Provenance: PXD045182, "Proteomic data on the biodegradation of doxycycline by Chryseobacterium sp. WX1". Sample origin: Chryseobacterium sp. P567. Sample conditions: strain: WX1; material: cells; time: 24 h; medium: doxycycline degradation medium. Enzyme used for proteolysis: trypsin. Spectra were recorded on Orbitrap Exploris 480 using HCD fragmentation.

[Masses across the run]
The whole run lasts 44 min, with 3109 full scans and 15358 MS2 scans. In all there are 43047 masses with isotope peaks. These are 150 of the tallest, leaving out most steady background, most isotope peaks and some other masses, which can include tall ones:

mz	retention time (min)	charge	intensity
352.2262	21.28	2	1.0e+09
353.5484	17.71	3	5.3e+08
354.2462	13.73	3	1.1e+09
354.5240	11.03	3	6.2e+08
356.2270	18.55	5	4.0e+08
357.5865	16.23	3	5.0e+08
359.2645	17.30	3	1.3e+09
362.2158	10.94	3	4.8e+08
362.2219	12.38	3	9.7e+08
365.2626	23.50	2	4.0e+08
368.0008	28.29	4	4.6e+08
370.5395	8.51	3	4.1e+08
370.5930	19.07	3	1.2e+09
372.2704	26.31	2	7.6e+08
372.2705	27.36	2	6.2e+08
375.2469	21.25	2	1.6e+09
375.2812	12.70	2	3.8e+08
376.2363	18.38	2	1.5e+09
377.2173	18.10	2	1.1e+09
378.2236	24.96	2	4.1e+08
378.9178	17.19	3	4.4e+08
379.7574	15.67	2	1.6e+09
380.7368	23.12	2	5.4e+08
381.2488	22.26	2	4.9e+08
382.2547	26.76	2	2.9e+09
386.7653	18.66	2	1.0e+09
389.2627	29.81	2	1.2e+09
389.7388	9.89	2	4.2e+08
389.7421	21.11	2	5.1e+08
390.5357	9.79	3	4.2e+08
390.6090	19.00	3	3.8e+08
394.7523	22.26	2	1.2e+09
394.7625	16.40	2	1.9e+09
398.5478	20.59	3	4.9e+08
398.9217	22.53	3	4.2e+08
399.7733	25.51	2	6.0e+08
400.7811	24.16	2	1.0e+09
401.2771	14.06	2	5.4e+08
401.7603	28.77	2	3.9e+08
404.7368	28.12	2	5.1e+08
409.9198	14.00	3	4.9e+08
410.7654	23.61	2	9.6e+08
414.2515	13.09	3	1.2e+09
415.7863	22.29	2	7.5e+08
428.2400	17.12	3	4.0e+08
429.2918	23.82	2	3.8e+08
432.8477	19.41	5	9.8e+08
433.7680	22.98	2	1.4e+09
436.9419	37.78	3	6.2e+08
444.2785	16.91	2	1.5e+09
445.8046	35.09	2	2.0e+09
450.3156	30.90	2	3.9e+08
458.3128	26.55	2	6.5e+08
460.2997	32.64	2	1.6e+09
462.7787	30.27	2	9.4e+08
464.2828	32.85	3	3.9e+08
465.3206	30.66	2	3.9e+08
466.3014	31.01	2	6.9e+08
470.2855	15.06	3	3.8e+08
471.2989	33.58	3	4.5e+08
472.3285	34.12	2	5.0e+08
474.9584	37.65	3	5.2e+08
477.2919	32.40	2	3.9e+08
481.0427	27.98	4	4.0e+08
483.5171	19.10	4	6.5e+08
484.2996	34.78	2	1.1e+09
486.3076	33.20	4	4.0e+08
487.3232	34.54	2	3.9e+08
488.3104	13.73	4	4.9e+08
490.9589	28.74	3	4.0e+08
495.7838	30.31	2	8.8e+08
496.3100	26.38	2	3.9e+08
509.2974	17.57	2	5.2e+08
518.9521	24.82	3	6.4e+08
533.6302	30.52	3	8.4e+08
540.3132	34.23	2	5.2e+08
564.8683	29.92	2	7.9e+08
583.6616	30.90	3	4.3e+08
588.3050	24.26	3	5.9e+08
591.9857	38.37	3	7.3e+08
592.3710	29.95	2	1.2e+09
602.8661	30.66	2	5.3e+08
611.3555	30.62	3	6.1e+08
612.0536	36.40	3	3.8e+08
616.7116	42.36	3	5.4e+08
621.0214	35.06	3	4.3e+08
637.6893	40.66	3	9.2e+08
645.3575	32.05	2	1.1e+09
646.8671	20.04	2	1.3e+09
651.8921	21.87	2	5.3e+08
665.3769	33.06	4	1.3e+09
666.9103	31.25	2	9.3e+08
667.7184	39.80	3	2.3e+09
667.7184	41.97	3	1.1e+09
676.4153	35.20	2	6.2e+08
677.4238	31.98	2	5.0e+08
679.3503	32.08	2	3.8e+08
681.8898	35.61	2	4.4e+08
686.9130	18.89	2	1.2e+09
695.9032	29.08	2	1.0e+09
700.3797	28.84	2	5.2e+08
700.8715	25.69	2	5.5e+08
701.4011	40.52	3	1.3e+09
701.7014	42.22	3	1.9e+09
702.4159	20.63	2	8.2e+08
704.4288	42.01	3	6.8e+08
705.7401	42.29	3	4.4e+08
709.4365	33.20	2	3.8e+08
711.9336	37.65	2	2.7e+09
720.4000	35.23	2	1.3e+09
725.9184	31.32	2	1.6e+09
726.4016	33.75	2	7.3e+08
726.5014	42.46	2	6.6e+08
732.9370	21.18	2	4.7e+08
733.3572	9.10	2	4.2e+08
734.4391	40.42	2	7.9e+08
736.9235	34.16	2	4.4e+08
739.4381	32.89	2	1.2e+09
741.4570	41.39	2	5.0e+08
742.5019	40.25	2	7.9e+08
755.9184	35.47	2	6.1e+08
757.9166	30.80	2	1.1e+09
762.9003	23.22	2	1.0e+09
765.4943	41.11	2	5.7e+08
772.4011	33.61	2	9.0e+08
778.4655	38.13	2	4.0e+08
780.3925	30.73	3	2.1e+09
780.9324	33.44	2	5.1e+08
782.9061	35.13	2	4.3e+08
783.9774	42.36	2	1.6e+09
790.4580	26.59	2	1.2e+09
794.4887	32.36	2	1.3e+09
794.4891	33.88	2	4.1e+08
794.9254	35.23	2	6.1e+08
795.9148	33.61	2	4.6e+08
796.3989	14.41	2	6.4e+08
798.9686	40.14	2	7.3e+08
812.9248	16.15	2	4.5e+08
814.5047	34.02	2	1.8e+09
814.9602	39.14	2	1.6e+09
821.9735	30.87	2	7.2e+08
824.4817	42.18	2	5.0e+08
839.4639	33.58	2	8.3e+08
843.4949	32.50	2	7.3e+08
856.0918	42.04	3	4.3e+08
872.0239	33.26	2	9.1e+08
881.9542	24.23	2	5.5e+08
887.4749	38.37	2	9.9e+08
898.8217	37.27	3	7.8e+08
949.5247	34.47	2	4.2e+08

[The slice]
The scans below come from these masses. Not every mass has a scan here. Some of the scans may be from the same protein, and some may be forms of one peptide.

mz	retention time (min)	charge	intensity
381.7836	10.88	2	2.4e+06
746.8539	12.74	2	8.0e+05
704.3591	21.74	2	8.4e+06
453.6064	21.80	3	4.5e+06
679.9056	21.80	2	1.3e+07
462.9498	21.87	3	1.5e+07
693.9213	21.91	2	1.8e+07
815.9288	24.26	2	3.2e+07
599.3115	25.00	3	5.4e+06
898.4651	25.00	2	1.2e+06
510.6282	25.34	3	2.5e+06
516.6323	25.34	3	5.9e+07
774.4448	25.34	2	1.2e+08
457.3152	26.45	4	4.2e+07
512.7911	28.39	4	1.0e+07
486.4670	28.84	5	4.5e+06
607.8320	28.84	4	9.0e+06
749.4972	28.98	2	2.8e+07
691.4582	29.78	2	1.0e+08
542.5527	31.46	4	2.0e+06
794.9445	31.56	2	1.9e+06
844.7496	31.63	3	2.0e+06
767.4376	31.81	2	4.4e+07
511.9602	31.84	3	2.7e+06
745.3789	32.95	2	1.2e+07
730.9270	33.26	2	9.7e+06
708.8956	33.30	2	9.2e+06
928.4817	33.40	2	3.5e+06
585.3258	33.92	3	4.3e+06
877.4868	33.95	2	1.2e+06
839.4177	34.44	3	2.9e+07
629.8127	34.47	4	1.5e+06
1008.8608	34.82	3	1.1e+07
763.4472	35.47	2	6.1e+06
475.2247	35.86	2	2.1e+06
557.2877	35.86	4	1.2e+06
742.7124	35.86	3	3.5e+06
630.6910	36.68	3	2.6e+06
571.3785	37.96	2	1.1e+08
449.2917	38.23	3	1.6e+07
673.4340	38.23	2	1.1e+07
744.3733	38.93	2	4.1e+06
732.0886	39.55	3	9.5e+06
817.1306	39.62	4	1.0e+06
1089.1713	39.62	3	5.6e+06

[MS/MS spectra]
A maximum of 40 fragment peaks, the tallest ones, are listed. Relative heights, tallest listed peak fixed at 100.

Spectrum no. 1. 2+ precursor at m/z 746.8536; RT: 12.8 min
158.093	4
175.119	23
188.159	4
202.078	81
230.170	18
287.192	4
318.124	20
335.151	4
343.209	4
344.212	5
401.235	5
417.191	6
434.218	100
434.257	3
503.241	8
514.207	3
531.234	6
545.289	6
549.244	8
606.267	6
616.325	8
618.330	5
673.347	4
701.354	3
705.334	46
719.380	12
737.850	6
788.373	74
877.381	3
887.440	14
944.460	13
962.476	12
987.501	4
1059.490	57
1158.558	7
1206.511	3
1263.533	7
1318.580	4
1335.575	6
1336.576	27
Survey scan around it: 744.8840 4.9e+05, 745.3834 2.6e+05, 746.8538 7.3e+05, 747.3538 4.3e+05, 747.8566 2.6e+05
Peak identities: y1-NH3 158.093, y1 175.119, intact tag 230.170, b1 287.192, y2-NH3 318.124, y2 335.151, b2 344.212, b3 401.235, y3-NH3 417.191, y3 434.218, y4-H2O 531.234, b5 545.289, y4 549.244, y5 606.267, b6 616.325, b7 673.347, y6 705.334, precursor-H2O^2+ 737.850, b8 788.373, y8 877.381, b9 887.440, b10 944.460, b11 1059.490, b12 1158.558, y13 1206.511, b13 1318.580
Best candidate: (+229.16)-GGGGSAGDVGN(+0.98)VC(+57.02)R
Conf.: secure
Source protein: T9SS type A sorting domain-containing protein (EU348_15750, A0A411DQD8, Chryseobacterium indologenes)

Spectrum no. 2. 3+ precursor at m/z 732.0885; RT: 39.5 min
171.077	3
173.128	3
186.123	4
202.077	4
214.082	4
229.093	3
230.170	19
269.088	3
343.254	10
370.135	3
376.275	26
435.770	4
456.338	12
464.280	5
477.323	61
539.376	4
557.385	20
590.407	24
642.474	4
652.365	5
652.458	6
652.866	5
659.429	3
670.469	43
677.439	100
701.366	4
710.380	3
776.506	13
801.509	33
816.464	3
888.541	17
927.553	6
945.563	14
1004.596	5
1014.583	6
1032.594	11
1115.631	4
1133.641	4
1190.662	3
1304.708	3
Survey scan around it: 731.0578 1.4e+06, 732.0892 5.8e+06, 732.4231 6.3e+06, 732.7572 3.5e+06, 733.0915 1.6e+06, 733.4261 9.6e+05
Peak identities: int(NN) 229.093, intact tag 230.170, b1 343.254, y1 376.275, b2 456.338, y2 477.323, b3-H2O 539.376, b3 557.385, y3 590.407, a4 642.474, b4-H2O 652.458, y4-H2O 659.429, b4 670.469, y4 677.439, b5 801.509, b6 888.541, b7-H2O 927.553, b7 945.563, a8 1004.596, b8-H2O 1014.583, b8 1032.594
Best candidate: (+229.16)-LITLMSGSSGNNISITK(+229.16)
Conf.: secure
Source protein: T9SS type A sorting domain-containing protein (EU348_15750, A0A411DQD8, Chryseobacterium indologenes)

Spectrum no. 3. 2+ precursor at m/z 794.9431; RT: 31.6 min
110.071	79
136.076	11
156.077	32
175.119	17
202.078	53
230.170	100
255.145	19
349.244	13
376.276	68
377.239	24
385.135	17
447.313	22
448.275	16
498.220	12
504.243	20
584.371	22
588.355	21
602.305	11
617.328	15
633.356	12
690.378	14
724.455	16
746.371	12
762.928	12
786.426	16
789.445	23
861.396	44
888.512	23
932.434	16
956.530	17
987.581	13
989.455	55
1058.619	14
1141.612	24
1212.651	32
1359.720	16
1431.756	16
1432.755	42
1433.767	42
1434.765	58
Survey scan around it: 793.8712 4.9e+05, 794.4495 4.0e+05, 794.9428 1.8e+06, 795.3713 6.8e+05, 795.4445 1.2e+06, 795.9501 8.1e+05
Peak identities: y1 175.119, intact tag 230.170, y2-NH3 255.145, a1 349.244, b1 377.239, b2 448.275, y5 602.305, b4 633.356, b5 690.378, precursor-NH3^2+ 786.426, b6 789.445, b7 888.512, y9 956.530, b8 987.581, b9 1058.619, y11 1141.612, y12 1212.651
Best candidate: (+229.16)-FAGQGVVVAQMPR
Conf.: secure
Source protein: TonB-dependent siderophore receptor (EU348_10515, A0A411DMP3, Chryseobacterium indologenes)

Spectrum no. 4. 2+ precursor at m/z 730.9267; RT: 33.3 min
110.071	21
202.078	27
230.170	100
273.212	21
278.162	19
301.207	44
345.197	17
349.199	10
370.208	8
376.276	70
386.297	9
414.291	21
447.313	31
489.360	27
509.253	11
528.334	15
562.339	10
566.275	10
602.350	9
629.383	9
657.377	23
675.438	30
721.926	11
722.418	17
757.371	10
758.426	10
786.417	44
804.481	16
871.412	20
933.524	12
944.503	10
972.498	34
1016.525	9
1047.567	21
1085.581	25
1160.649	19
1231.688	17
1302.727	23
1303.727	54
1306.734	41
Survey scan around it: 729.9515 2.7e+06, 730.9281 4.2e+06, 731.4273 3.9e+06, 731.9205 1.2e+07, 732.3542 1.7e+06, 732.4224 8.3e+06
Peak identities: intact tag 230.170, a1 273.212, b1 301.207, y1 376.276, a2 386.297, b2 414.291, y2 489.360, b3 528.334, a4 629.383, b4 657.377, y3 675.438, precursor-H2O^2+ 721.926, precursor-NH3^2+ 722.418, a5 758.426, b5 786.417, y4 804.481, y5 933.524, a6 944.503, b6 972.498, y6 1047.567, b7 1085.581, y7 1160.649
Best candidate: (+229.16)-ALNEEWIK(+229.16)
Conf.: secure
Source protein: GNAT family N-acetyltransferase (EG352_14645, A0AAD0YY20, Chryseobacterium indologenes)

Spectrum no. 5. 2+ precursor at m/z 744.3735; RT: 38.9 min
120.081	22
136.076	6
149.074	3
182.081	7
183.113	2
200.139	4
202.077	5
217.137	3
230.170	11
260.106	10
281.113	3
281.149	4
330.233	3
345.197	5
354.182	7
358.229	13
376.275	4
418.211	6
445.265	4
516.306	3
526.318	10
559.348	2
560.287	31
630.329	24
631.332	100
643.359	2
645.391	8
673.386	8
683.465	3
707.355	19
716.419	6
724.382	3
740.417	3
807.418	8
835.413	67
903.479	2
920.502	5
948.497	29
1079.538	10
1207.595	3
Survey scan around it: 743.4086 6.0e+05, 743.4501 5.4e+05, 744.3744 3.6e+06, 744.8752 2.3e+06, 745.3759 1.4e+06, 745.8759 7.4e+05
Peak identities: imm(F) 120.081, imm(Y) 136.076, y1 182.081, intact tag 230.170, int(MQ) 260.106, y2 281.149, b2 445.265, b3 560.287, b4 707.355, a5 807.418, b5 835.413, a6 920.502, b6 948.497, b7 1079.538, b8 1207.595
Best candidate: (+229.16)-TNDFQIMQVY
Conf.: secure
Source protein: Alpha-2-macroglobulin domain-containing protein (EU348_02905, A0A411DIF3, Chryseobacterium indologenes)

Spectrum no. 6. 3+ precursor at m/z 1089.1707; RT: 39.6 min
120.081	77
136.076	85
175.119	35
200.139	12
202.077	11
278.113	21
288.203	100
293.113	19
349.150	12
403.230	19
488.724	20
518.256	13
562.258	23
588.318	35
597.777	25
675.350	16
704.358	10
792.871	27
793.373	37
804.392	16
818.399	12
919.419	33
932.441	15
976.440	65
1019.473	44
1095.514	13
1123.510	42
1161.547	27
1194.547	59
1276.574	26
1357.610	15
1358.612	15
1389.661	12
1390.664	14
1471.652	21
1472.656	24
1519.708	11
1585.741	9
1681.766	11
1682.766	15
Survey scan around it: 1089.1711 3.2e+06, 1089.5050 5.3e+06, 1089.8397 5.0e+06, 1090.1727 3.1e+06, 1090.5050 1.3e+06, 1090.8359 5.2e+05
Peak identities: imm(F) 120.081, imm(Y) 136.076, y1 175.119, int(YN) 278.113, y2 288.203, int(YE) 293.113, int(AYN) 349.150, y3 403.230, y4 518.256, b4 588.318, b5 675.350, y6 704.358, b6 804.392, y7 818.399, b7 919.419, y8 932.441, b8 976.440, y9 1019.473, a9 1095.514, b9 1123.510, y11 1161.547, b10 1194.547, y12 1276.574, b11 1357.610, b11 isotope 1358.612, y13 1389.661, y13 isotope 1390.664, b12 1471.652, b12 isotope 1472.656, y15 1681.766, y15 isotope 1682.766
Best candidate: (+229.16)-DGSVSEDGFAYNIYELDAASNNSVDDIR
Conf.: secure
Source protein: DNA polymerase III subunit gamma/tau (dnaX, A0A1Z3VZI7, Chryseobacterium indologenes)

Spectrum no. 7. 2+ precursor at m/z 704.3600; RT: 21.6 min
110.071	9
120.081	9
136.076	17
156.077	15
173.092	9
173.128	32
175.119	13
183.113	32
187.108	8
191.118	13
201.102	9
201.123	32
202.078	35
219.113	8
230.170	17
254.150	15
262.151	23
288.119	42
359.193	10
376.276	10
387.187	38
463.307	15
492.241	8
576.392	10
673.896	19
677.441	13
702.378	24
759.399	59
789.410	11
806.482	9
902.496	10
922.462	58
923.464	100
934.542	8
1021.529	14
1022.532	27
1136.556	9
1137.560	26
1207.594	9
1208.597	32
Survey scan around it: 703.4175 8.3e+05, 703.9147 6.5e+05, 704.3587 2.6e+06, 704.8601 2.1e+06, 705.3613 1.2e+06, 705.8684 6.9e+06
Peak identities: imm(Y) 136.076, int(TA) 173.092, a2 173.128, y1 175.119, b2-H2O 183.113, b2 201.123, b3-H2O 254.150, y2 262.151, int(TAD) 288.119, a4 359.193, b4 387.187, y4 492.241, y6 702.378, y7 759.399, y8 922.462, y9 1021.529, y10 1136.556, y11 1207.594
Best candidate: VTADVYGPITESR
Conf.: secure
Source protein: TonB-dependent siderophore receptor (EU348_10515, A0A411DMP3, Chryseobacterium indologenes)

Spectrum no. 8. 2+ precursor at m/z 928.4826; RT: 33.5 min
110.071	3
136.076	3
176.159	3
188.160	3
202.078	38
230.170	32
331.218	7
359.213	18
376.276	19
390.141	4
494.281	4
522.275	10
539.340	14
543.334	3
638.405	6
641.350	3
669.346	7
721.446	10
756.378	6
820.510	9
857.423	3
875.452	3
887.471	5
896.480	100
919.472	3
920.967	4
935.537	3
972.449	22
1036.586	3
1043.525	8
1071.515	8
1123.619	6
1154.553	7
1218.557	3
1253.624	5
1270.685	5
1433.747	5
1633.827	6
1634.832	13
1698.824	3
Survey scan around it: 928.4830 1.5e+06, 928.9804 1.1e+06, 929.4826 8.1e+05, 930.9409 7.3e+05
Peak identities: imm(Y) 136.076, intact tag 230.170, a1 331.218, b1 359.213, y1 376.276, a2 494.281, b2 522.275, y2 539.340, y3 638.405, a3 641.350, b3 669.346, y4-CH4SO 721.446, b4 756.378, y5-CH4SO 820.510, b5 857.423, precursor-CH4SO^2+ 896.480, precursor-H2O^2+ 919.472, y6-CH4SO 935.537, b6 972.449, y7-CH4SO 1036.586, a7 1043.525, b7 1071.515, y8-CH4SO 1123.619, b8-CH4SO 1154.553, b8 1218.557, b9-CH4SO 1253.624, y9-CH4SO 1270.685, y10-CH4SO 1433.747
Best candidate: (+229.16)-EYFSTDVM(+15.99)VYK(+229.16)
Conf.: secure
Source protein: Small ribosomal subunit protein uS9 (rpsI, A0A1Z3W564, Chryseobacterium indologenes)

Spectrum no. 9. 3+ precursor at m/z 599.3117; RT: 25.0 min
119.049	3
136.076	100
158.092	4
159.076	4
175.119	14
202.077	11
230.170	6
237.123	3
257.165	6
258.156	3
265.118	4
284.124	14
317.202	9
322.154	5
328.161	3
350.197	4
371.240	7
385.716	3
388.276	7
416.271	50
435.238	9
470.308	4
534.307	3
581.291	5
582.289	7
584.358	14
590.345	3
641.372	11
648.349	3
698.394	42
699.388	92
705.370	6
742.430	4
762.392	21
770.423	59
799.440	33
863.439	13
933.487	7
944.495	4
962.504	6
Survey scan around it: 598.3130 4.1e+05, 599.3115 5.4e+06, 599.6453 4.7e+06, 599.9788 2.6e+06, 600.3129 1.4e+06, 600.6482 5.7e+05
Peak identities: imm(Y) 136.076, y1-NH3 158.092, int(TG) 159.076, y1 175.119, intact tag 230.170, int(YT-CO) 237.123, y2-CH4SO 258.156, int(YT) 265.118, int(PAD) 284.124, b1 317.202, y2 322.154, int(GGNV) 328.161, y3-CH4SO 371.240, a2 388.276, b2 416.271, y3 435.238, y4-CH4SO 470.308, y4 534.307, b4 584.358, y6-CH4SO 641.372, y5 648.349, y7-CH4SO 698.394, b5 699.388, y6 705.370, a6 742.430, y7 762.392, b6 770.423, y8-CH4SO 799.440, y8 863.439, b7 933.487, y9-CH4SO 962.504
Best candidate: (+229.16)-SVPADAYTGGNVIM(+15.99)R
Conf.: secure
Source protein: T9SS type A sorting domain-containing protein (EU348_15750, A0A411DQD8, Chryseobacterium indologenes)

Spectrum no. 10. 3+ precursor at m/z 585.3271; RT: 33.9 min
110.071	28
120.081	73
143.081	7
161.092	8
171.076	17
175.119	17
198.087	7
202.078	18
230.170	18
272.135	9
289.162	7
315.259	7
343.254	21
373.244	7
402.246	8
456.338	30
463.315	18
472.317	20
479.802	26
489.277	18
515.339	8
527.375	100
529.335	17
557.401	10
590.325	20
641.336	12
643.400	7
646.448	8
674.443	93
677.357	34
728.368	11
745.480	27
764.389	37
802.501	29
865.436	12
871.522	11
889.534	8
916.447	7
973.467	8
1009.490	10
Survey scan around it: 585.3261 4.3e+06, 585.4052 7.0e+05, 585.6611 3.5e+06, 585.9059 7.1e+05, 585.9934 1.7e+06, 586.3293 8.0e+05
Peak identities: imm(F) 120.081, y1 175.119, intact tag 230.170, y2-NH3 272.135, y2 289.162, a1 315.259, b1 343.254, y3 402.246, b2 456.338, y4 489.277, b3 527.375, y5 590.325, a4 646.448, b4 674.443, y6 677.357, b5 745.480, y7 764.389, b6 802.501, y8 865.436, b7-H2O 871.522, b7 889.534, y10 1009.490
Best candidate: (+229.16)-ILAFAGSTSSTSINR
Conf.: secure
Source protein: NADPH-dependent oxidoreductase (EU348_15320, A0A411DQ36, Chryseobacterium indologenes)

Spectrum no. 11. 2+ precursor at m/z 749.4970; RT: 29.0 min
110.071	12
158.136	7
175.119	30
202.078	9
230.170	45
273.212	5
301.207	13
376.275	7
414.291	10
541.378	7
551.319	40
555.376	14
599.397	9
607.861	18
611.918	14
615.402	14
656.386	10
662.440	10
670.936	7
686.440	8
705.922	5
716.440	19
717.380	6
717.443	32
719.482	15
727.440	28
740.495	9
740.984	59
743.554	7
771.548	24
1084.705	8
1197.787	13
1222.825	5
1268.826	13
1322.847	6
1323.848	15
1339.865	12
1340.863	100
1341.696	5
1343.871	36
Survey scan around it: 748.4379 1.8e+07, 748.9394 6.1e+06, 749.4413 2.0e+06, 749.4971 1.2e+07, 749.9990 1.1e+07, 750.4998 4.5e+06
Peak identities: y1 175.119, intact tag 230.170, a1 273.212, b1 301.207, b2 414.291, b7^2+ 555.376, y9^2+ 599.397, b8^2+ 611.918, b9^2+ 662.440, y7 727.440, precursor-H2O^2+ 740.495, precursor-NH3^2+ 740.984, a3 743.554, b3 771.548, y8 1084.705, y9 1197.787, b8 1222.825
Best candidate: (+229.16)-ALK(+229.16)PAGLLTR
Conf.: secure
Source protein: Small ribosomal subunit protein uS9 (rpsI, A0A1Z3W564, Chryseobacterium indologenes)

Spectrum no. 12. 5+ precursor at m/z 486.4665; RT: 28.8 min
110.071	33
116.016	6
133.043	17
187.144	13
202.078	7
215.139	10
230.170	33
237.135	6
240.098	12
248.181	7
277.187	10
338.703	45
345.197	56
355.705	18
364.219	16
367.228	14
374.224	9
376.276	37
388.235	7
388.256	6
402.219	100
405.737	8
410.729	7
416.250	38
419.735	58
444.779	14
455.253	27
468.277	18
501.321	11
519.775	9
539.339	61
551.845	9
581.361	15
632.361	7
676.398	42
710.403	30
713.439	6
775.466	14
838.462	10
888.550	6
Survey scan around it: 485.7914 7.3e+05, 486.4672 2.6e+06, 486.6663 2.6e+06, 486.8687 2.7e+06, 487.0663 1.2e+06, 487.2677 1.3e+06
Peak identities: imm(H) 110.071, imm(C(cam)) 133.043, int(TL-CO) 187.144, int(TL) 215.139, intact tag 230.170, int(VH) 237.135, y3^2+ 338.703, b4^2+ 355.705, b1 367.228, y1 376.276, y4^2+ 388.235, b5-H2O^2+ 410.729, b5^2+ 419.735, y5^2+ 444.779, b6^2+ 455.253, b2 468.277, y6^2+ 501.321, b7^2+ 519.775, y2 539.339, y7^2+ 551.845, b3 581.361, y3 676.398, b4 710.403, y4 775.466, b5 838.462, y5 888.550
Best candidate: (+229.16)-HTLEQAEQC(+57.02)TILVHYK(+229.16)
Conf.: secure
Source protein: ATP-dependent Clp protease adaptor ClpS (EG352_04295, A0A1Z3W0S9, Chryseobacterium indologenes)

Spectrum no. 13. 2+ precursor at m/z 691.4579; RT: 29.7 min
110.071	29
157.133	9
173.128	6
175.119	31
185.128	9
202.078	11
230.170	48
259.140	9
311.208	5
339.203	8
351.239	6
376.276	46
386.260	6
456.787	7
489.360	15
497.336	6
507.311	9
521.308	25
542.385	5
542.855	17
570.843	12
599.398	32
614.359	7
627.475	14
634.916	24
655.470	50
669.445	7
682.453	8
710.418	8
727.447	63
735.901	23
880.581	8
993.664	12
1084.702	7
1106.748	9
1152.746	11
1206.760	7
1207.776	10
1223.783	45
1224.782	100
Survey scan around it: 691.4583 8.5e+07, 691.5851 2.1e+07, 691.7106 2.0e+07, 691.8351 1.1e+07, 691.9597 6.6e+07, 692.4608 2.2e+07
Compared with scan 11, this peptide measures about 116.08 Da lighter. The peaks in common include scan 11's y1, y7, y8 and y9^2+. Shifted by that mass, divided by the ion's charge: that scan's b1 to 185.128 (b2 here), b3 to 655.470 (b4 here), b7^2+ to 497.336 (b8^2+ here), b8 to 1106.748 (b9 here).
Peak identities: a2 157.133, y1 175.119, b2 185.128, intact tag 230.170, y2-NH3 259.140, int(PAGL) 339.203, b8^2+ 497.336, int(ALK(+229.16)) 542.385, y8^2+ 542.855, y9^2+ 599.398, a4 627.475, y10^2+ 634.916, b4 655.470, precursor-H2O^2+ 682.453, y7-NH3 710.418, y7 727.447, b7 880.581, b8 993.664, y8 1084.702, b9 1106.748
Best candidate: LALK(+229.16)PAGLLTR
Conf.: secure
Source protein: Small ribosomal subunit protein uS9 (rpsI, A0A1Z3W564, Chryseobacterium indologenes)

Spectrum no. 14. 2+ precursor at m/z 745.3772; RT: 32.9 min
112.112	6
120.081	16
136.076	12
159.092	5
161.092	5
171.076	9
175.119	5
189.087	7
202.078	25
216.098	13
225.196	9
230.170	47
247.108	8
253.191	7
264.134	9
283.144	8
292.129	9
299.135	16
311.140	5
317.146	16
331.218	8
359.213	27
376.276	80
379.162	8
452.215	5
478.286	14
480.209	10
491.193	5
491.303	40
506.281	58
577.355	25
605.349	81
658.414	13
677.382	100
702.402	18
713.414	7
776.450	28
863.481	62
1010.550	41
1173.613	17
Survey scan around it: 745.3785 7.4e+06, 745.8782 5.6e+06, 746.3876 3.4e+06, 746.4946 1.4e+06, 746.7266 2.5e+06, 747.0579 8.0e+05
Peak identities: imm(F) 120.081, imm(Y) 136.076, imm(W) 159.092, a2 161.092, b2-H2O 171.076, b2 189.087, int(SQ) 216.098, intact tag 230.170, int(QY-CO) 264.134, int(YF-CO) 283.144, int(QY) 292.129, b3-H2O 299.135, int(YF) 311.140, b3 317.146, y1 376.276, int(SQY) 379.162, a4 452.215, b4 480.209, y2 491.303, y3 677.382, y4 776.450, y5 863.481, y6 1010.550, y7 1173.613
Best candidate: TSQYFSVWDK(+229.16)
Conf.: secure
Source protein: Alpha-2-macroglobulin domain-containing protein (EU348_02905, A0A411DIF3, Chryseobacterium indologenes)

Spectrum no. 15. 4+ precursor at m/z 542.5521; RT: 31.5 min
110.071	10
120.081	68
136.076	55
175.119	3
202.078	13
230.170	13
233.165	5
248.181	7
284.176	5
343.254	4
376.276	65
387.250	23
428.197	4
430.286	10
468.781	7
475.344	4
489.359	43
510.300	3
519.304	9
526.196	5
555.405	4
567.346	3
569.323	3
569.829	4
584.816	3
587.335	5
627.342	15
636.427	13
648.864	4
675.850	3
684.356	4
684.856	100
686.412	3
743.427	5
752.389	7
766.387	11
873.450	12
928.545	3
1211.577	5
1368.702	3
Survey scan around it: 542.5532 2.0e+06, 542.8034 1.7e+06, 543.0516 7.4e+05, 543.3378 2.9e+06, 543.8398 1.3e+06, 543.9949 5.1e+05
Peak identities: imm(F) 120.081, imm(Y) 136.076, intact tag 230.170, y1 376.276, b3^2+ 387.250, b4^2+ 468.781, y2 489.359, b5-H2O^2+ 510.300, b5^2+ 519.304, b6^2+ 569.829, b7^2+ 627.342, y3 636.427, b8-H2O^2+ 675.850, b8^2+ 684.856, b9^2+ 766.387, b8 1368.702
Best candidate: (+229.16)-K(+229.16)ADYTTDDYFIK(+229.16)
Conf.: secure
Source protein: LPS-assembly protein LptD (EU348_12510, A0A411DNL7, Chryseobacterium indologenes)

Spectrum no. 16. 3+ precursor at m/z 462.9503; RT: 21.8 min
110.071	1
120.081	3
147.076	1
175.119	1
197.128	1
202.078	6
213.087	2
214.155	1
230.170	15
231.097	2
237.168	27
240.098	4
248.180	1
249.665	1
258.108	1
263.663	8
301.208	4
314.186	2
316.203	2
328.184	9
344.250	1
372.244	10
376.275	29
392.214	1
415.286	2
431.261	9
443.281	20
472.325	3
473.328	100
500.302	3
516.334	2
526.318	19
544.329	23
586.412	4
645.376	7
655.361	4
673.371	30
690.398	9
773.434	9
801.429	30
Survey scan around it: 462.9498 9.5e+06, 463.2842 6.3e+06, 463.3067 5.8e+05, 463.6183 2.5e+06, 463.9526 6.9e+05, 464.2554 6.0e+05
Peak identities: int(TE-H2O) 213.087, intact tag 230.170, int(TE) 231.097, y2^2+ 237.168, int(EQ-H2O) 240.098, int(EQ) 258.108, b1 301.208, a2 344.250, b2 372.244, y1 376.275, a3 415.286, b3 443.281, y2 473.328, a4 516.334, b4-H2O 526.318, b4 544.329, y3 586.412, a5 645.376, b5-H2O 655.361, b5 673.371, a6 773.434, b6 801.429
Best candidate: (+229.16)-AAATEQLPK(+229.16)
Conf.: secure
Source protein: Small ribosomal subunit protein bS20 (rpsT, A0A1Z3W808, Chryseobacterium indologenes)

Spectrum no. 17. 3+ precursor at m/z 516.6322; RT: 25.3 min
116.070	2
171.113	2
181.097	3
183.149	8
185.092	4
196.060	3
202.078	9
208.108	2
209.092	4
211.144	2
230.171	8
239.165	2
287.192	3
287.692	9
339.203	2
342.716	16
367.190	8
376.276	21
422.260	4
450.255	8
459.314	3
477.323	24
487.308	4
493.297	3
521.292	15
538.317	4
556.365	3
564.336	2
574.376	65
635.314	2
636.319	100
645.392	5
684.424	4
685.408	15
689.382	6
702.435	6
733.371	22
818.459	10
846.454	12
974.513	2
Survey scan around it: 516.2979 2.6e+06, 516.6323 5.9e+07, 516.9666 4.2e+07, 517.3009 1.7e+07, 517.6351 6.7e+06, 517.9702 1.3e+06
Peak identities: int(PI-CO) 183.149, int(PI) 211.144, intact tag 230.171, y2^2+ 239.165, b1 287.192, y3^2+ 287.692, int(PIQ) 339.203, y4-H2O^2+ 342.716, y1 376.276, a2 422.260, b2 450.255, y2-H2O 459.314, y2 477.323, a3 493.297, b3 521.292, y3-H2O 556.365, y3 574.376, b4 636.319, y4-H2O 684.424, y4-NH3 685.408, y4 702.435, b5 733.371, a6 818.459, b6 846.454, b7 974.513
Best candidate: (+229.16)-GYADPIQPTK(+229.16)
Conf.: secure
Source protein: Proline dehydrogenase (EU348_02660, A0A411DIB4, Chryseobacterium indologenes)

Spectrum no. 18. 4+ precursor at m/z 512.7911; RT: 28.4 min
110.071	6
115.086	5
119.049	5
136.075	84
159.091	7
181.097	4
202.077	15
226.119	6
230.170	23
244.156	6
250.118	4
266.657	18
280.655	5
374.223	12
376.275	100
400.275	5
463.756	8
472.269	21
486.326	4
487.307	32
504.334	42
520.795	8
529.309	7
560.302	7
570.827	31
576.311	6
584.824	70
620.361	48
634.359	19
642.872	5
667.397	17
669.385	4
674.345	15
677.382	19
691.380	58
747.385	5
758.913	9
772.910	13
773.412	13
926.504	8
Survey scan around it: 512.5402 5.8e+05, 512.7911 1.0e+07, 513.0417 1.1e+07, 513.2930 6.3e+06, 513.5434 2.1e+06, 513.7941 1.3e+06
Peak identities: imm(Y) 136.075, imm(W) 159.091, int(PQ) 226.119, intact tag 230.170, y2-NH3^2+ 244.156, b2 374.223, y1 376.275, b6-NH3^2+ 463.756, b6^2+ 472.269, y2-H2O 486.326, y2-NH3 487.307, y2 504.334, b7^2+ 520.795, b3 560.302, b8-NH3^2+ 576.311, b8^2+ 584.824, b9^2+ 634.359, y3 667.397, b4 674.345, b10^2+ 691.380, b11^2+ 772.910, b11^2+ isotope 773.412, b6-NH3 926.504
Best candidate: (+229.16)-GSWNLRPQVNYQK(+229.16)
Conf.: secure
Source protein: LPS-assembly protein LptD (EU348_12510, A0A411DNL7, Chryseobacterium indologenes)

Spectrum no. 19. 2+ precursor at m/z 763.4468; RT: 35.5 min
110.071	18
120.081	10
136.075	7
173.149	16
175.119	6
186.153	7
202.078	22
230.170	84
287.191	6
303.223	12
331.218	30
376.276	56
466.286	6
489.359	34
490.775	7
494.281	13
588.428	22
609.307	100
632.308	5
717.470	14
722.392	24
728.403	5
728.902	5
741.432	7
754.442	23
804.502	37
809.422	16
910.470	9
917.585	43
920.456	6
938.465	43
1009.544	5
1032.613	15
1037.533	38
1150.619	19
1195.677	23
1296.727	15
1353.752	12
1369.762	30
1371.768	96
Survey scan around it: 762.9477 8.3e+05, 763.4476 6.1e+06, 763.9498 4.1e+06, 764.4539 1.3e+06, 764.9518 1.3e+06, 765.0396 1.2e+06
Peak identities: imm(Y) 136.075, intact tag 230.170, a1 303.223, b1 331.218, y1 376.276, a2 466.286, y2 489.359, b2 494.281, y3 588.428, b3 609.307, y4 717.470, b4 722.392, precursor-H2O^2+ 754.442, y5 804.502, b5 809.422, a6 910.470, y6 917.585, b6-H2O 920.456, b6 938.465, a7 1009.544, y7 1032.613, b7 1037.533, b8 1150.619, y8 1195.677
Best candidate: (+229.16)-TYDISEVLK(+229.16)
Conf.: secure
Source protein: TonB-dependent siderophore receptor (EU348_10515, A0A411DMP3, Chryseobacterium indologenes)

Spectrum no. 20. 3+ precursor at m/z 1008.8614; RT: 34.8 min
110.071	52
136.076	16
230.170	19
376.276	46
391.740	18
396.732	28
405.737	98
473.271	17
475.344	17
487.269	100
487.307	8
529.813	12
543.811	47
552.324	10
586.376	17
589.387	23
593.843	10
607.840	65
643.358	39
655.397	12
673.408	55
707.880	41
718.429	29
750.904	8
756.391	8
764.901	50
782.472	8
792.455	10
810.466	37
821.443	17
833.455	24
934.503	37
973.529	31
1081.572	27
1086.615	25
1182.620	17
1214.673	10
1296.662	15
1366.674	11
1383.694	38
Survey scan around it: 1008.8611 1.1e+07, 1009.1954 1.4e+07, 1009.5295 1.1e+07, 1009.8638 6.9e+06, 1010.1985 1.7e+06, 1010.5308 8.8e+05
Peak identities: imm(H) 110.071, imm(Y) 136.076, intact tag 230.170, y1 376.276, b6-H2O^2+ 396.732, b6^2+ 405.737, y2 475.344, b7^2+ 487.269, b3 487.307, b8^2+ 543.811, b4 586.376, y3 589.387, b9^2+ 607.840, b10^2+ 643.358, b5-H2O 655.397, b5 673.408, b11^2+ 707.880, y4 718.429, b12-NH3^2+ 756.391, b12^2+ 764.901, a6 782.472, b6-H2O 792.455, b6 810.466, b13^2+ 821.443, y5 833.455, y6 934.503, b7 973.529, y7 1081.572, b8 1086.615, y8 1182.620, b9 1214.673, y9 1296.662, y10-NH3 1366.674, y10 1383.694
Best candidate: (+229.16)-VASVSHYIQAENISNTFTDENVK(+229.16)
Conf.: secure
Source protein: Alpha-2-macroglobulin domain-containing protein (EU348_02905, A0A411DIF3, Chryseobacterium indologenes)

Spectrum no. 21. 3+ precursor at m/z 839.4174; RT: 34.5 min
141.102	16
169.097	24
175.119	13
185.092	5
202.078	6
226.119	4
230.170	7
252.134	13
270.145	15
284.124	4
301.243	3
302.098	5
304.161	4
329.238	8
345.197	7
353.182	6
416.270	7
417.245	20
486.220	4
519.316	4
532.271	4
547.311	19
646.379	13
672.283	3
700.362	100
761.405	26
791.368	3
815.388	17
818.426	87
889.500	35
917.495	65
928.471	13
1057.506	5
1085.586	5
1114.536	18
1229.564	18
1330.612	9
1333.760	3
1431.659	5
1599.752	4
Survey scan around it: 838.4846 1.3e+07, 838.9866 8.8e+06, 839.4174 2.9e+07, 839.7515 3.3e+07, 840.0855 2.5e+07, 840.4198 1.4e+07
Peak identities: int(PA-CO) 141.102, int(PA) 169.097, y1 175.119, intact tag 230.170, int(PAT-H2O) 252.134, int(PAT) 270.145, int(DPA) 284.124, a1 301.243, int(N(+0.98)GE) 302.098, y2 304.161, b1 329.238, b2 416.270, y3 417.245, int(PATTN(+0.98)) 486.220, a3 519.316, y4 532.271, b3 547.311, b4 646.379, y6 700.362, b5 761.405, y15-H2O^2+ 791.368, y7 815.388, b6 818.426, a7 889.500, b7 917.495, y8 928.471, y9 1057.506, b9 1085.586, y10 1114.536, y11 1229.564, y12 1330.612, y13 1431.659, y15 1599.752
Best candidate: (+229.16)-VSMVDGVPATTN(+0.98)GEIDPADLER
Conf.: secure
Source protein: TonB-dependent siderophore receptor (EU348_10515, A0A411DMP3, Chryseobacterium indologenes)

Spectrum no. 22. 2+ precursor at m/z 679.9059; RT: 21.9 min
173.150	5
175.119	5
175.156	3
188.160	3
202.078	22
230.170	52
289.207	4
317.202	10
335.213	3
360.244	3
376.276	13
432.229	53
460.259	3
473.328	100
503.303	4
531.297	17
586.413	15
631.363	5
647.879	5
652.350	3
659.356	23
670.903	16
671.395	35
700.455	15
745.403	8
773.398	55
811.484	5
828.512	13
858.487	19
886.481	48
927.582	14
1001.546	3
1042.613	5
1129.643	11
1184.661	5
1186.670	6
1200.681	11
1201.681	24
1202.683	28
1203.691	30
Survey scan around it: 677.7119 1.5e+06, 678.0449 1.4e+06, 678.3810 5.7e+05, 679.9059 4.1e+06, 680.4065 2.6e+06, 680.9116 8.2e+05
Peak identities: intact tag 230.170, a1 289.207, b1 317.202, y1 376.276, b2 432.229, y2 473.328, a3 503.303, b3 531.297, y3 586.413, a4 631.363, b4 659.356, precursor-H2O^2+ 670.903, precursor-NH3^2+ 671.395, y4 700.455, a5 745.403, b5 773.398, y5-NH3 811.484, y5 828.512, a6 858.487, b6 886.481, y6 927.582, y7 1042.613
Best candidate: (+229.16)-SDVQNLPK(+229.16)
Conf.: secure
Source protein: Alpha-2-macroglobulin domain-containing protein (EU348_02905, A0A411DIF3, Chryseobacterium indologenes)

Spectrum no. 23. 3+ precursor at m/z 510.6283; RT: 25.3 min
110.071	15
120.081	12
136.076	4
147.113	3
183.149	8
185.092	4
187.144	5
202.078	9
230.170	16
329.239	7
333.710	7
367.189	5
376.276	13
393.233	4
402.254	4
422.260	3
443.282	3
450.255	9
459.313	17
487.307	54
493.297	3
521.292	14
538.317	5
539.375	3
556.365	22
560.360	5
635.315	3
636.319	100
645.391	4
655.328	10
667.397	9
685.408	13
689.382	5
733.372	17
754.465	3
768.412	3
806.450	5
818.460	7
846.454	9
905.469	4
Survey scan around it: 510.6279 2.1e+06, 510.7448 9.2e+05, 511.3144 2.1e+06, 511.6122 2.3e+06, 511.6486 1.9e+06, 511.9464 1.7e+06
Relative to scan 17, the neutral mass is about 18.01 Da lighter. Recurring here: scan 17's b2, b3, b4, b5, b6 and y1. Moved by the same mass: that scan's y2 to 459.313, y3 to 556.365.
Peak identities: imm(Y) 136.076, intact tag 230.170, y4-H2O^2+ 333.710, y1 376.276, a2 422.260, b2 450.255, y2 459.313, a3 493.297, b3 521.292, y3 556.365, b4 636.319, y4-NH3 667.397, b5 733.372, a6 818.460, b6 846.454
Best candidate: (+229.16)-GYADPIQPT(-18.01)K(+229.16)
Conf.: probable
Source protein: Proline dehydrogenase (EU348_02660, A0A411DIB4, Chryseobacterium indologenes)

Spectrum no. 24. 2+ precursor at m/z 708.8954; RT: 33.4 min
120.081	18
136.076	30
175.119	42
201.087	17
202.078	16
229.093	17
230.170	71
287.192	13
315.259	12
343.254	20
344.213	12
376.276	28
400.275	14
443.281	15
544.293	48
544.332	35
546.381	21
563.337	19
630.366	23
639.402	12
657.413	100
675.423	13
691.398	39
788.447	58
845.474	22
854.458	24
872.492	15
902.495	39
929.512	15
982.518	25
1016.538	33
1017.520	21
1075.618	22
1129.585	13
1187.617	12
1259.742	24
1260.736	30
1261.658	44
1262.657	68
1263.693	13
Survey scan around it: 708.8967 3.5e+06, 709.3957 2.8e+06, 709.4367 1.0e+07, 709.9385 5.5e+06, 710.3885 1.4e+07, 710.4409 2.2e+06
Peak identities: imm(F) 120.081, imm(Y) 136.076, y1 175.119, intact tag 230.170, b1 287.192, b2 400.275, b3 563.337, b4 691.398, b5 854.458, b6 982.518, y7 1017.520, b7 1129.585
Best candidate: (+229.16)-GLYQYQFIR
Conf.: favoured
Runners-up: (+229.16)-GIYQYQFIR - outside chance
The I/L forms fit the peaks equally well.
Source protein: TonB-dependent siderophore receptor (EU348_10515, A0A411DMP3, Chryseobacterium indologenes)

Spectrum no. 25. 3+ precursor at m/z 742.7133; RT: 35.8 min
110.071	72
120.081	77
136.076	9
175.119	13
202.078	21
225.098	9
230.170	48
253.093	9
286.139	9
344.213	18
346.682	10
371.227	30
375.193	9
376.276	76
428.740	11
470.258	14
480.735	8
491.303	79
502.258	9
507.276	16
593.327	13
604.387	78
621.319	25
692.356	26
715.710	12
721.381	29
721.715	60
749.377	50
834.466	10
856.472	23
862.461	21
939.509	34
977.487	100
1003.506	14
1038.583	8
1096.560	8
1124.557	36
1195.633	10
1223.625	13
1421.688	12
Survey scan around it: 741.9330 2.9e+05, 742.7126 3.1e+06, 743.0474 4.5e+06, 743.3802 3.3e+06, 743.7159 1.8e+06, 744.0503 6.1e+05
Peak identities: imm(H) 110.071, imm(F) 120.081, imm(Y) 136.076, int(DH-CO) 225.098, intact tag 230.170, int(DH) 253.093, int(GID) 286.139, b1 344.213, y4^2+ 371.227, y1 376.276, y5^2+ 428.740, y6-CH4SO^2+ 470.258, y2 491.303, y6^2+ 502.258, b2 507.276, a3 593.327, y3 604.387, b3 621.319, b4 692.356, a5 721.381, b5 749.377, a6 834.466, y5 856.472, b6 862.461, y6-CH4SO 939.509, b7 977.487, y6 1003.506, y7-CH4SO 1038.583, a8 1096.560, b8 1124.557, a9 1195.633, b9 1223.625, b11-CH4SO 1421.688
Best candidate: (+229.16)-NYNAGIDFVM(+15.99)DHLDK(+229.16)
Conf.: secure
Source protein: Proline dehydrogenase (EU348_02660, A0A411DIB4, Chryseobacterium indologenes)

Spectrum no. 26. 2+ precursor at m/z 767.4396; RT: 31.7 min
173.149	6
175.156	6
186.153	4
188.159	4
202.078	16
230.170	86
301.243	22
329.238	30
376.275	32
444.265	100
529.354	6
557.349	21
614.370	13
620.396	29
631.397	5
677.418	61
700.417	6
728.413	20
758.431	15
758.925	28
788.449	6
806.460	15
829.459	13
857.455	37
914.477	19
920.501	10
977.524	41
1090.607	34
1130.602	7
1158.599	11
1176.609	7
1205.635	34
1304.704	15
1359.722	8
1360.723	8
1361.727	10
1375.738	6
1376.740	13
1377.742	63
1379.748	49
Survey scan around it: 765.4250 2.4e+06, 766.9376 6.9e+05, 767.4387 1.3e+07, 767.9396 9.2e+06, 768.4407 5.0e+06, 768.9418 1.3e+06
Peak identities: intact tag 230.170, a1 301.243, b1 329.238, y1 376.275, b2 444.265, a3 529.354, b3 557.349, b4 614.370, y3 620.396, y4 677.418, a5 700.417, b5 728.413, precursor-H2O^2+ 758.431, precursor-NH3^2+ 758.925, y5-H2O 788.449, y5 806.460, a6 829.459, b6 857.455, b7 914.477, y6 920.501, y7 977.524, y8 1090.607, a9 1130.602, b9 1158.599, y9 1205.635
Best candidate: (+229.16)-VDIGNEGPFK(+229.16)
Conf.: secure
Source protein: T9SS type A sorting domain-containing protein (EU348_15750, A0A411DQD8, Chryseobacterium indologenes)

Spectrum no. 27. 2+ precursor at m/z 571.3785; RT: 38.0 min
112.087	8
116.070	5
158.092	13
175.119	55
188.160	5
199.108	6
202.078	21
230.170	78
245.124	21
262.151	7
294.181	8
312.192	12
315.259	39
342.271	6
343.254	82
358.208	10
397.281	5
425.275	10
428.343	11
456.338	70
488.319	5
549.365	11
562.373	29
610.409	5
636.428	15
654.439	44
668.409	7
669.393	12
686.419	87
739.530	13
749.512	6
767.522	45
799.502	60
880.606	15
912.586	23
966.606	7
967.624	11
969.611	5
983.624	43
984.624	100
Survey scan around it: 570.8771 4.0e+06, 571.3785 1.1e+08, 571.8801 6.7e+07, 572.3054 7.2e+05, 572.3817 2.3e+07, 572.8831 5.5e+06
Peak identities: imm(R-NH3) 112.087, y1-NH3 158.092, y1 175.119, int(PT) 199.108, intact tag 230.170, y2-NH3 245.124, y2 262.151, int(IPT-H2O) 294.181, int(IPT) 312.192, a1 315.259, b1 343.254, y3-NH3 358.208, int(IPTI) 425.275, a2 428.343, b2 456.338, y4 488.319, precursor-H2O^2+ 562.373, b4-H2O 636.428, b4 654.439, y6-H2O 668.409, y6-NH3 669.393, y6 686.419, a5 739.530, b5-H2O 749.512, b5 767.522, y7 799.502, b6 880.606
Best candidate: (+229.16)-IIPTILSR
Conf.: probable
Runners-up: (+229.16)-ILPTILSR - outside chance
The I/L forms fit the peaks equally well.
Source protein: DNA polymerase III subunit gamma/tau (dnaX, A0A1Z3VZI7, Chryseobacterium indologenes)

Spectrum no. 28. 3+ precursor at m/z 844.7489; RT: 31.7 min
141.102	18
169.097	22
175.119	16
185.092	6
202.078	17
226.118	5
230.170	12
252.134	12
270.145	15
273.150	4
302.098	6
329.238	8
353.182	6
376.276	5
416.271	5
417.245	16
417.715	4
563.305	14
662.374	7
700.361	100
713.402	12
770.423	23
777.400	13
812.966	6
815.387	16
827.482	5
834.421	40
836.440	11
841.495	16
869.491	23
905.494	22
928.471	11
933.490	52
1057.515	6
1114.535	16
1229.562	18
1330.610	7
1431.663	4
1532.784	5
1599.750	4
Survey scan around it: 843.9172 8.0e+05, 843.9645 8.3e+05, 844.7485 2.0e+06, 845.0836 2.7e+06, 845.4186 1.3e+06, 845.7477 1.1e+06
Against scan 21, this peptide measures about 15.99 Da heavier. Recurring here: that scan's y7, y8, y9, y10, y11, y12, y13 and y15. Shifted by that mass: scan 21's b3 to 563.305, b4 to 662.374, b5 to 777.400, b6 to 834.421, b7 to 933.490.
Peak identities: int(PA-CO) 141.102, int(PA) 169.097, y1 175.119, intact tag 230.170, int(PAT-H2O) 252.134, int(PAT) 270.145, int(N(+0.98)GE) 302.098, b1 329.238, b2 416.271, y3 417.245, b3 563.305, b4 662.374, y6 700.361, b5-CH4SO 713.402, b6-CH4SO 770.423, b5 777.400, y7 815.387, b6 834.421, b7-CH4SO 869.491, a7 905.494, y8 928.471, b7 933.490, y9 1057.515, y10 1114.535, y11 1229.562, y12 1330.610, y13 1431.663, y15 1599.750
Best candidate: (+229.16)-VSM(+15.99)VDGVPATTN(+0.98)GEIDPADLER
Conf.: secure
Source protein: TonB-dependent siderophore receptor (EU348_10515, A0A411DMP3, Chryseobacterium indologenes)

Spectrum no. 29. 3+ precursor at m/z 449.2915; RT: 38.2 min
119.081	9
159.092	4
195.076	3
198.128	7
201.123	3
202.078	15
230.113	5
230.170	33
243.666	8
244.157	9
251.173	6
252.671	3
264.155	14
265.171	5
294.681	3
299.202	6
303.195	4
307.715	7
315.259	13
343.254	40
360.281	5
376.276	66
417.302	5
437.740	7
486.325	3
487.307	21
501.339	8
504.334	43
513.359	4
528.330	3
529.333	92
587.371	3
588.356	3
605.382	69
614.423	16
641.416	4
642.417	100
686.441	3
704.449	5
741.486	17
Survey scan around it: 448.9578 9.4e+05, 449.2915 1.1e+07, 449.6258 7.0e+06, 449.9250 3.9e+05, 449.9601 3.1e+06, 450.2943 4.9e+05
Peak identities: imm(W) 159.092, int(VT) 201.123, int(TQ) 230.113, intact tag 230.170, y2-NH3^2+ 244.157, y2^2+ 252.671, y3-NH3^2+ 294.681, y3^2+ 303.195, a1 315.259, b1 343.254, y1 376.276, y2-H2O 486.325, y2-NH3 487.307, a2 501.339, y2 504.334, b2 529.333, y3-H2O 587.371, y3-NH3 588.356, y3 605.382, a3 614.423, b3 642.417, y4-H2O 686.441, y4 704.449, b4 741.486
Best candidate: (+229.16)-IWLVTQK(+229.16)
Conf.: secure
Source protein: Alpha-2-macroglobulin domain-containing protein (EU348_02905, A0A411DIF3, Chryseobacterium indologenes)

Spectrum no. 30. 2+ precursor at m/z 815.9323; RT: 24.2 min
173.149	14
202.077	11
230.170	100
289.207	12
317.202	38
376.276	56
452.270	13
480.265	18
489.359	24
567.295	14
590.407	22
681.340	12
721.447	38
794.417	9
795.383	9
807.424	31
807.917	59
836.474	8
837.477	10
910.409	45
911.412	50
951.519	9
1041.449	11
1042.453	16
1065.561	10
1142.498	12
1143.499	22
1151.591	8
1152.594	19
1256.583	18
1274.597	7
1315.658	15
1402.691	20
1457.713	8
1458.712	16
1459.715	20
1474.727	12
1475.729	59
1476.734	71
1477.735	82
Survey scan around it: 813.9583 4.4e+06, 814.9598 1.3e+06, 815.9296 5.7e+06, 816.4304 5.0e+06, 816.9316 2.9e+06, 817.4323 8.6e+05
Peak identities: intact tag 230.170, a1 289.207, b1 317.202, y1 376.276, a2 452.270, b2 480.265, y2 489.359, b3 567.295, y3 590.407, b4 681.340, y4 721.447, b5 795.383, y5 836.474, b6 910.409, b6 isotope 911.412, b7 1041.449, b8 1142.498, y8 1151.591
Best candidate: (+229.16)-SYSNNDMTLK(+229.16)
Conf.: secure
Source protein: TonB-dependent siderophore receptor (EU348_10515, A0A411DMP3, Chryseobacterium indologenes)

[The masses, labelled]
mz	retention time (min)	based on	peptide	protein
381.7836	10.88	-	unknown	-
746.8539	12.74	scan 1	(+229.16)-GGGGSAGDVGN(+0.98)VC(+57.02)R	T9SS type A sorting domain-containing protein (A0A411DQD8)
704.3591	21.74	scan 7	VTADVYGPITESR	TonB-dependent siderophore receptor (A0A411DMP3)
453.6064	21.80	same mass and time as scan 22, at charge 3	(+229.16)-SDVQNLPK(+229.16)	Alpha-2-macroglobulin domain-containing protein (A0A411DIF3)
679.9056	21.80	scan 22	(+229.16)-SDVQNLPK(+229.16)	Alpha-2-macroglobulin domain-containing protein (A0A411DIF3)
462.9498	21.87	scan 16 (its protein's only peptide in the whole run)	(+229.16)-AAATEQLPK(+229.16)	rpsT (rests on one peptide)
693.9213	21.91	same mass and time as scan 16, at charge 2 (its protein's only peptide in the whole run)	(+229.16)-AAATEQLPK(+229.16)	rpsT (rests on one peptide)
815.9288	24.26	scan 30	(+229.16)-SYSNNDMTLK(+229.16)	TonB-dependent siderophore receptor (A0A411DMP3)
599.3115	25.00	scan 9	(+229.16)-SVPADAYTGGNVIM(+15.99)R	T9SS type A sorting domain-containing protein (A0A411DQD8)
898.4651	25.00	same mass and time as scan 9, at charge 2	(+229.16)-SVPADAYTGGNVIM(+15.99)R	T9SS type A sorting domain-containing protein (A0A411DQD8)
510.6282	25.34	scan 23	(+229.16)-GYADPIQPT(-18.01)K(+229.16)	Proline dehydrogenase (A0A411DIB4)
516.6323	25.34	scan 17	(+229.16)-GYADPIQPTK(+229.16)	Proline dehydrogenase (A0A411DIB4)
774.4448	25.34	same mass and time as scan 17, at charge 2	(+229.16)-GYADPIQPTK(+229.16)	Proline dehydrogenase (A0A411DIB4)
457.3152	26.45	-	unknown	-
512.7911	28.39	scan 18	(+229.16)-GSWNLRPQVNYQK(+229.16)	LPS-assembly protein LptD (A0A411DNL7)
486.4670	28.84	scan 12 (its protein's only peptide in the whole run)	(+229.16)-HTLEQAEQC(+57.02)TILVHYK(+229.16)	ATP-dependent Clp protease adaptor ClpS (A0A1Z3W0S9) (rests on one peptide)
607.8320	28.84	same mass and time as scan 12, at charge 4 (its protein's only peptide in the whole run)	(+229.16)-HTLEQAEQC(+57.02)TILVHYK(+229.16)	ATP-dependent Clp protease adaptor ClpS (A0A1Z3W0S9) (rests on one peptide)
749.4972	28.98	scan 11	(+229.16)-ALK(+229.16)PAGLLTR	rpsI
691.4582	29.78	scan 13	LALK(+229.16)PAGLLTR	rpsI
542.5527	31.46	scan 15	(+229.16)-K(+229.16)ADYTTDDYFIK(+229.16)	LPS-assembly protein LptD (A0A411DNL7)
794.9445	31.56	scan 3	(+229.16)-FAGQGVVVAQMPR	TonB-dependent siderophore receptor (A0A411DMP3)
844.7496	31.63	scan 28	(+229.16)-VSM(+15.99)VDGVPATTN(+0.98)GEIDPADLER	TonB-dependent siderophore receptor (A0A411DMP3)
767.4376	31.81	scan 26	(+229.16)-VDIGNEGPFK(+229.16)	T9SS type A sorting domain-containing protein (A0A411DQD8)
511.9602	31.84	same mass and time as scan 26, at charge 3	(+229.16)-VDIGNEGPFK(+229.16)	T9SS type A sorting domain-containing protein (A0A411DQD8)
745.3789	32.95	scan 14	TSQYFSVWDK(+229.16)	Alpha-2-macroglobulin domain-containing protein (A0A411DIF3)
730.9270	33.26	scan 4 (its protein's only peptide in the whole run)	(+229.16)-ALNEEWIK(+229.16)	GNAT family N-acetyltransferase (A0AAD0YY20) (rests on one peptide)
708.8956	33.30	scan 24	(+229.16)-GLYQYQFIR (I or L uncertain)	TonB-dependent siderophore receptor (A0A411DMP3)
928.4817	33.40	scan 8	(+229.16)-EYFSTDVM(+15.99)VYK(+229.16)	rpsI
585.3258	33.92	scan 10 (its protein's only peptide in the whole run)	(+229.16)-ILAFAGSTSSTSINR	NADPH-dependent oxidoreductase (A0A411DQ36) (rests on one peptide)
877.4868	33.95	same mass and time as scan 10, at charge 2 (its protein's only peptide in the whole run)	(+229.16)-ILAFAGSTSSTSINR	NADPH-dependent oxidoreductase (A0A411DQ36) (rests on one peptide)
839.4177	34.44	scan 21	(+229.16)-VSMVDGVPATTN(+0.98)GEIDPADLER	TonB-dependent siderophore receptor (A0A411DMP3)
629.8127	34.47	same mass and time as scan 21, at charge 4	(+229.16)-VSMVDGVPATTN(+0.98)GEIDPADLER	TonB-dependent siderophore receptor (A0A411DMP3)
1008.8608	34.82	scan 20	(+229.16)-VASVSHYIQAENISNTFTDENVK(+229.16)	Alpha-2-macroglobulin domain-containing protein (A0A411DIF3)
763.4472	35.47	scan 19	(+229.16)-TYDISEVLK(+229.16)	TonB-dependent siderophore receptor (A0A411DMP3)
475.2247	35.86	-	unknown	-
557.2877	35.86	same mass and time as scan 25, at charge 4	(+229.16)-NYNAGIDFVM(+15.99)DHLDK(+229.16)	Proline dehydrogenase (A0A411DIB4)
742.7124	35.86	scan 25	(+229.16)-NYNAGIDFVM(+15.99)DHLDK(+229.16)	Proline dehydrogenase (A0A411DIB4)
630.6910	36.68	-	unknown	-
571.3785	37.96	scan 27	(+229.16)-IIPTILSR	dnaX
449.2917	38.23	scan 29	(+229.16)-IWLVTQK(+229.16)	Alpha-2-macroglobulin domain-containing protein (A0A411DIF3)
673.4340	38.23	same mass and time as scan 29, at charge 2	(+229.16)-IWLVTQK(+229.16)	Alpha-2-macroglobulin domain-containing protein (A0A411DIF3)
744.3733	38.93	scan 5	(+229.16)-TNDFQIMQVY	Alpha-2-macroglobulin domain-containing protein (A0A411DIF3)
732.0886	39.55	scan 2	(+229.16)-LITLMSGSSGNNISITK(+229.16)	T9SS type A sorting domain-containing protein (A0A411DQD8)
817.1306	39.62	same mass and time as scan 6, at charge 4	(+229.16)-DGSVSEDGFAYNIYELDAASNNSVDDIR	dnaX
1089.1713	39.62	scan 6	(+229.16)-DGSVSEDGFAYNIYELDAASNNSVDDIR	dnaX

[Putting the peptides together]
- Scans 1, 2, 9 and 26: 4 peptides of T9SS type A sorting domain-containing protein (EU348_15750, A0A411DQD8, Chryseobacterium indologenes). These scans cover residues 310-323, 557-566, 797-813 and 858-872 of its 986 residues.
- Scans 3, 7, 19, 21, 24, 28 and 30: 6 peptides of TonB-dependent siderophore receptor (EU348_10515, A0A411DMP3, Chryseobacterium indologenes). These scans cover residues 157-165, 197-218, 268-280, 361-370, 403-411 and 800-812 of its 822 residues.
- Scans 5, 14, 20, 22 and 29: 5 peptides of Alpha-2-macroglobulin domain-containing protein (EU348_02905, A0A411DIF3, Chryseobacterium indologenes). These scans cover residues 522-531, 768-790, 827-834, 907-916 and 1733-1739 of its 1977 residues.
- Scans 6 and 27: 2 peptides of DNA polymerase III subunit gamma/tau (dnaX, A0A1Z3VZI7, Chryseobacterium indologenes). These scans cover residues 67-94 and 151-158 of its 361 residues.
- Scans 8, 11 and 13: 3 peptides of Small ribosomal subunit protein uS9 (rpsI, A0A1Z3W564, Chryseobacterium indologenes). These scans cover residues 35-45 and 94-104 of its 128 residues.
- Scans 15 and 18: 2 peptides of LPS-assembly protein LptD (EU348_12510, A0A411DNL7, Chryseobacterium indologenes). These scans cover residues 171-182 and 281-293 of its 861 residues.
- Scans 17, 23 and 25: 2 peptides of Proline dehydrogenase (EU348_02660, A0A411DIB4, Chryseobacterium indologenes). These scans cover residues 258-267 and 273-287 of its 388 residues.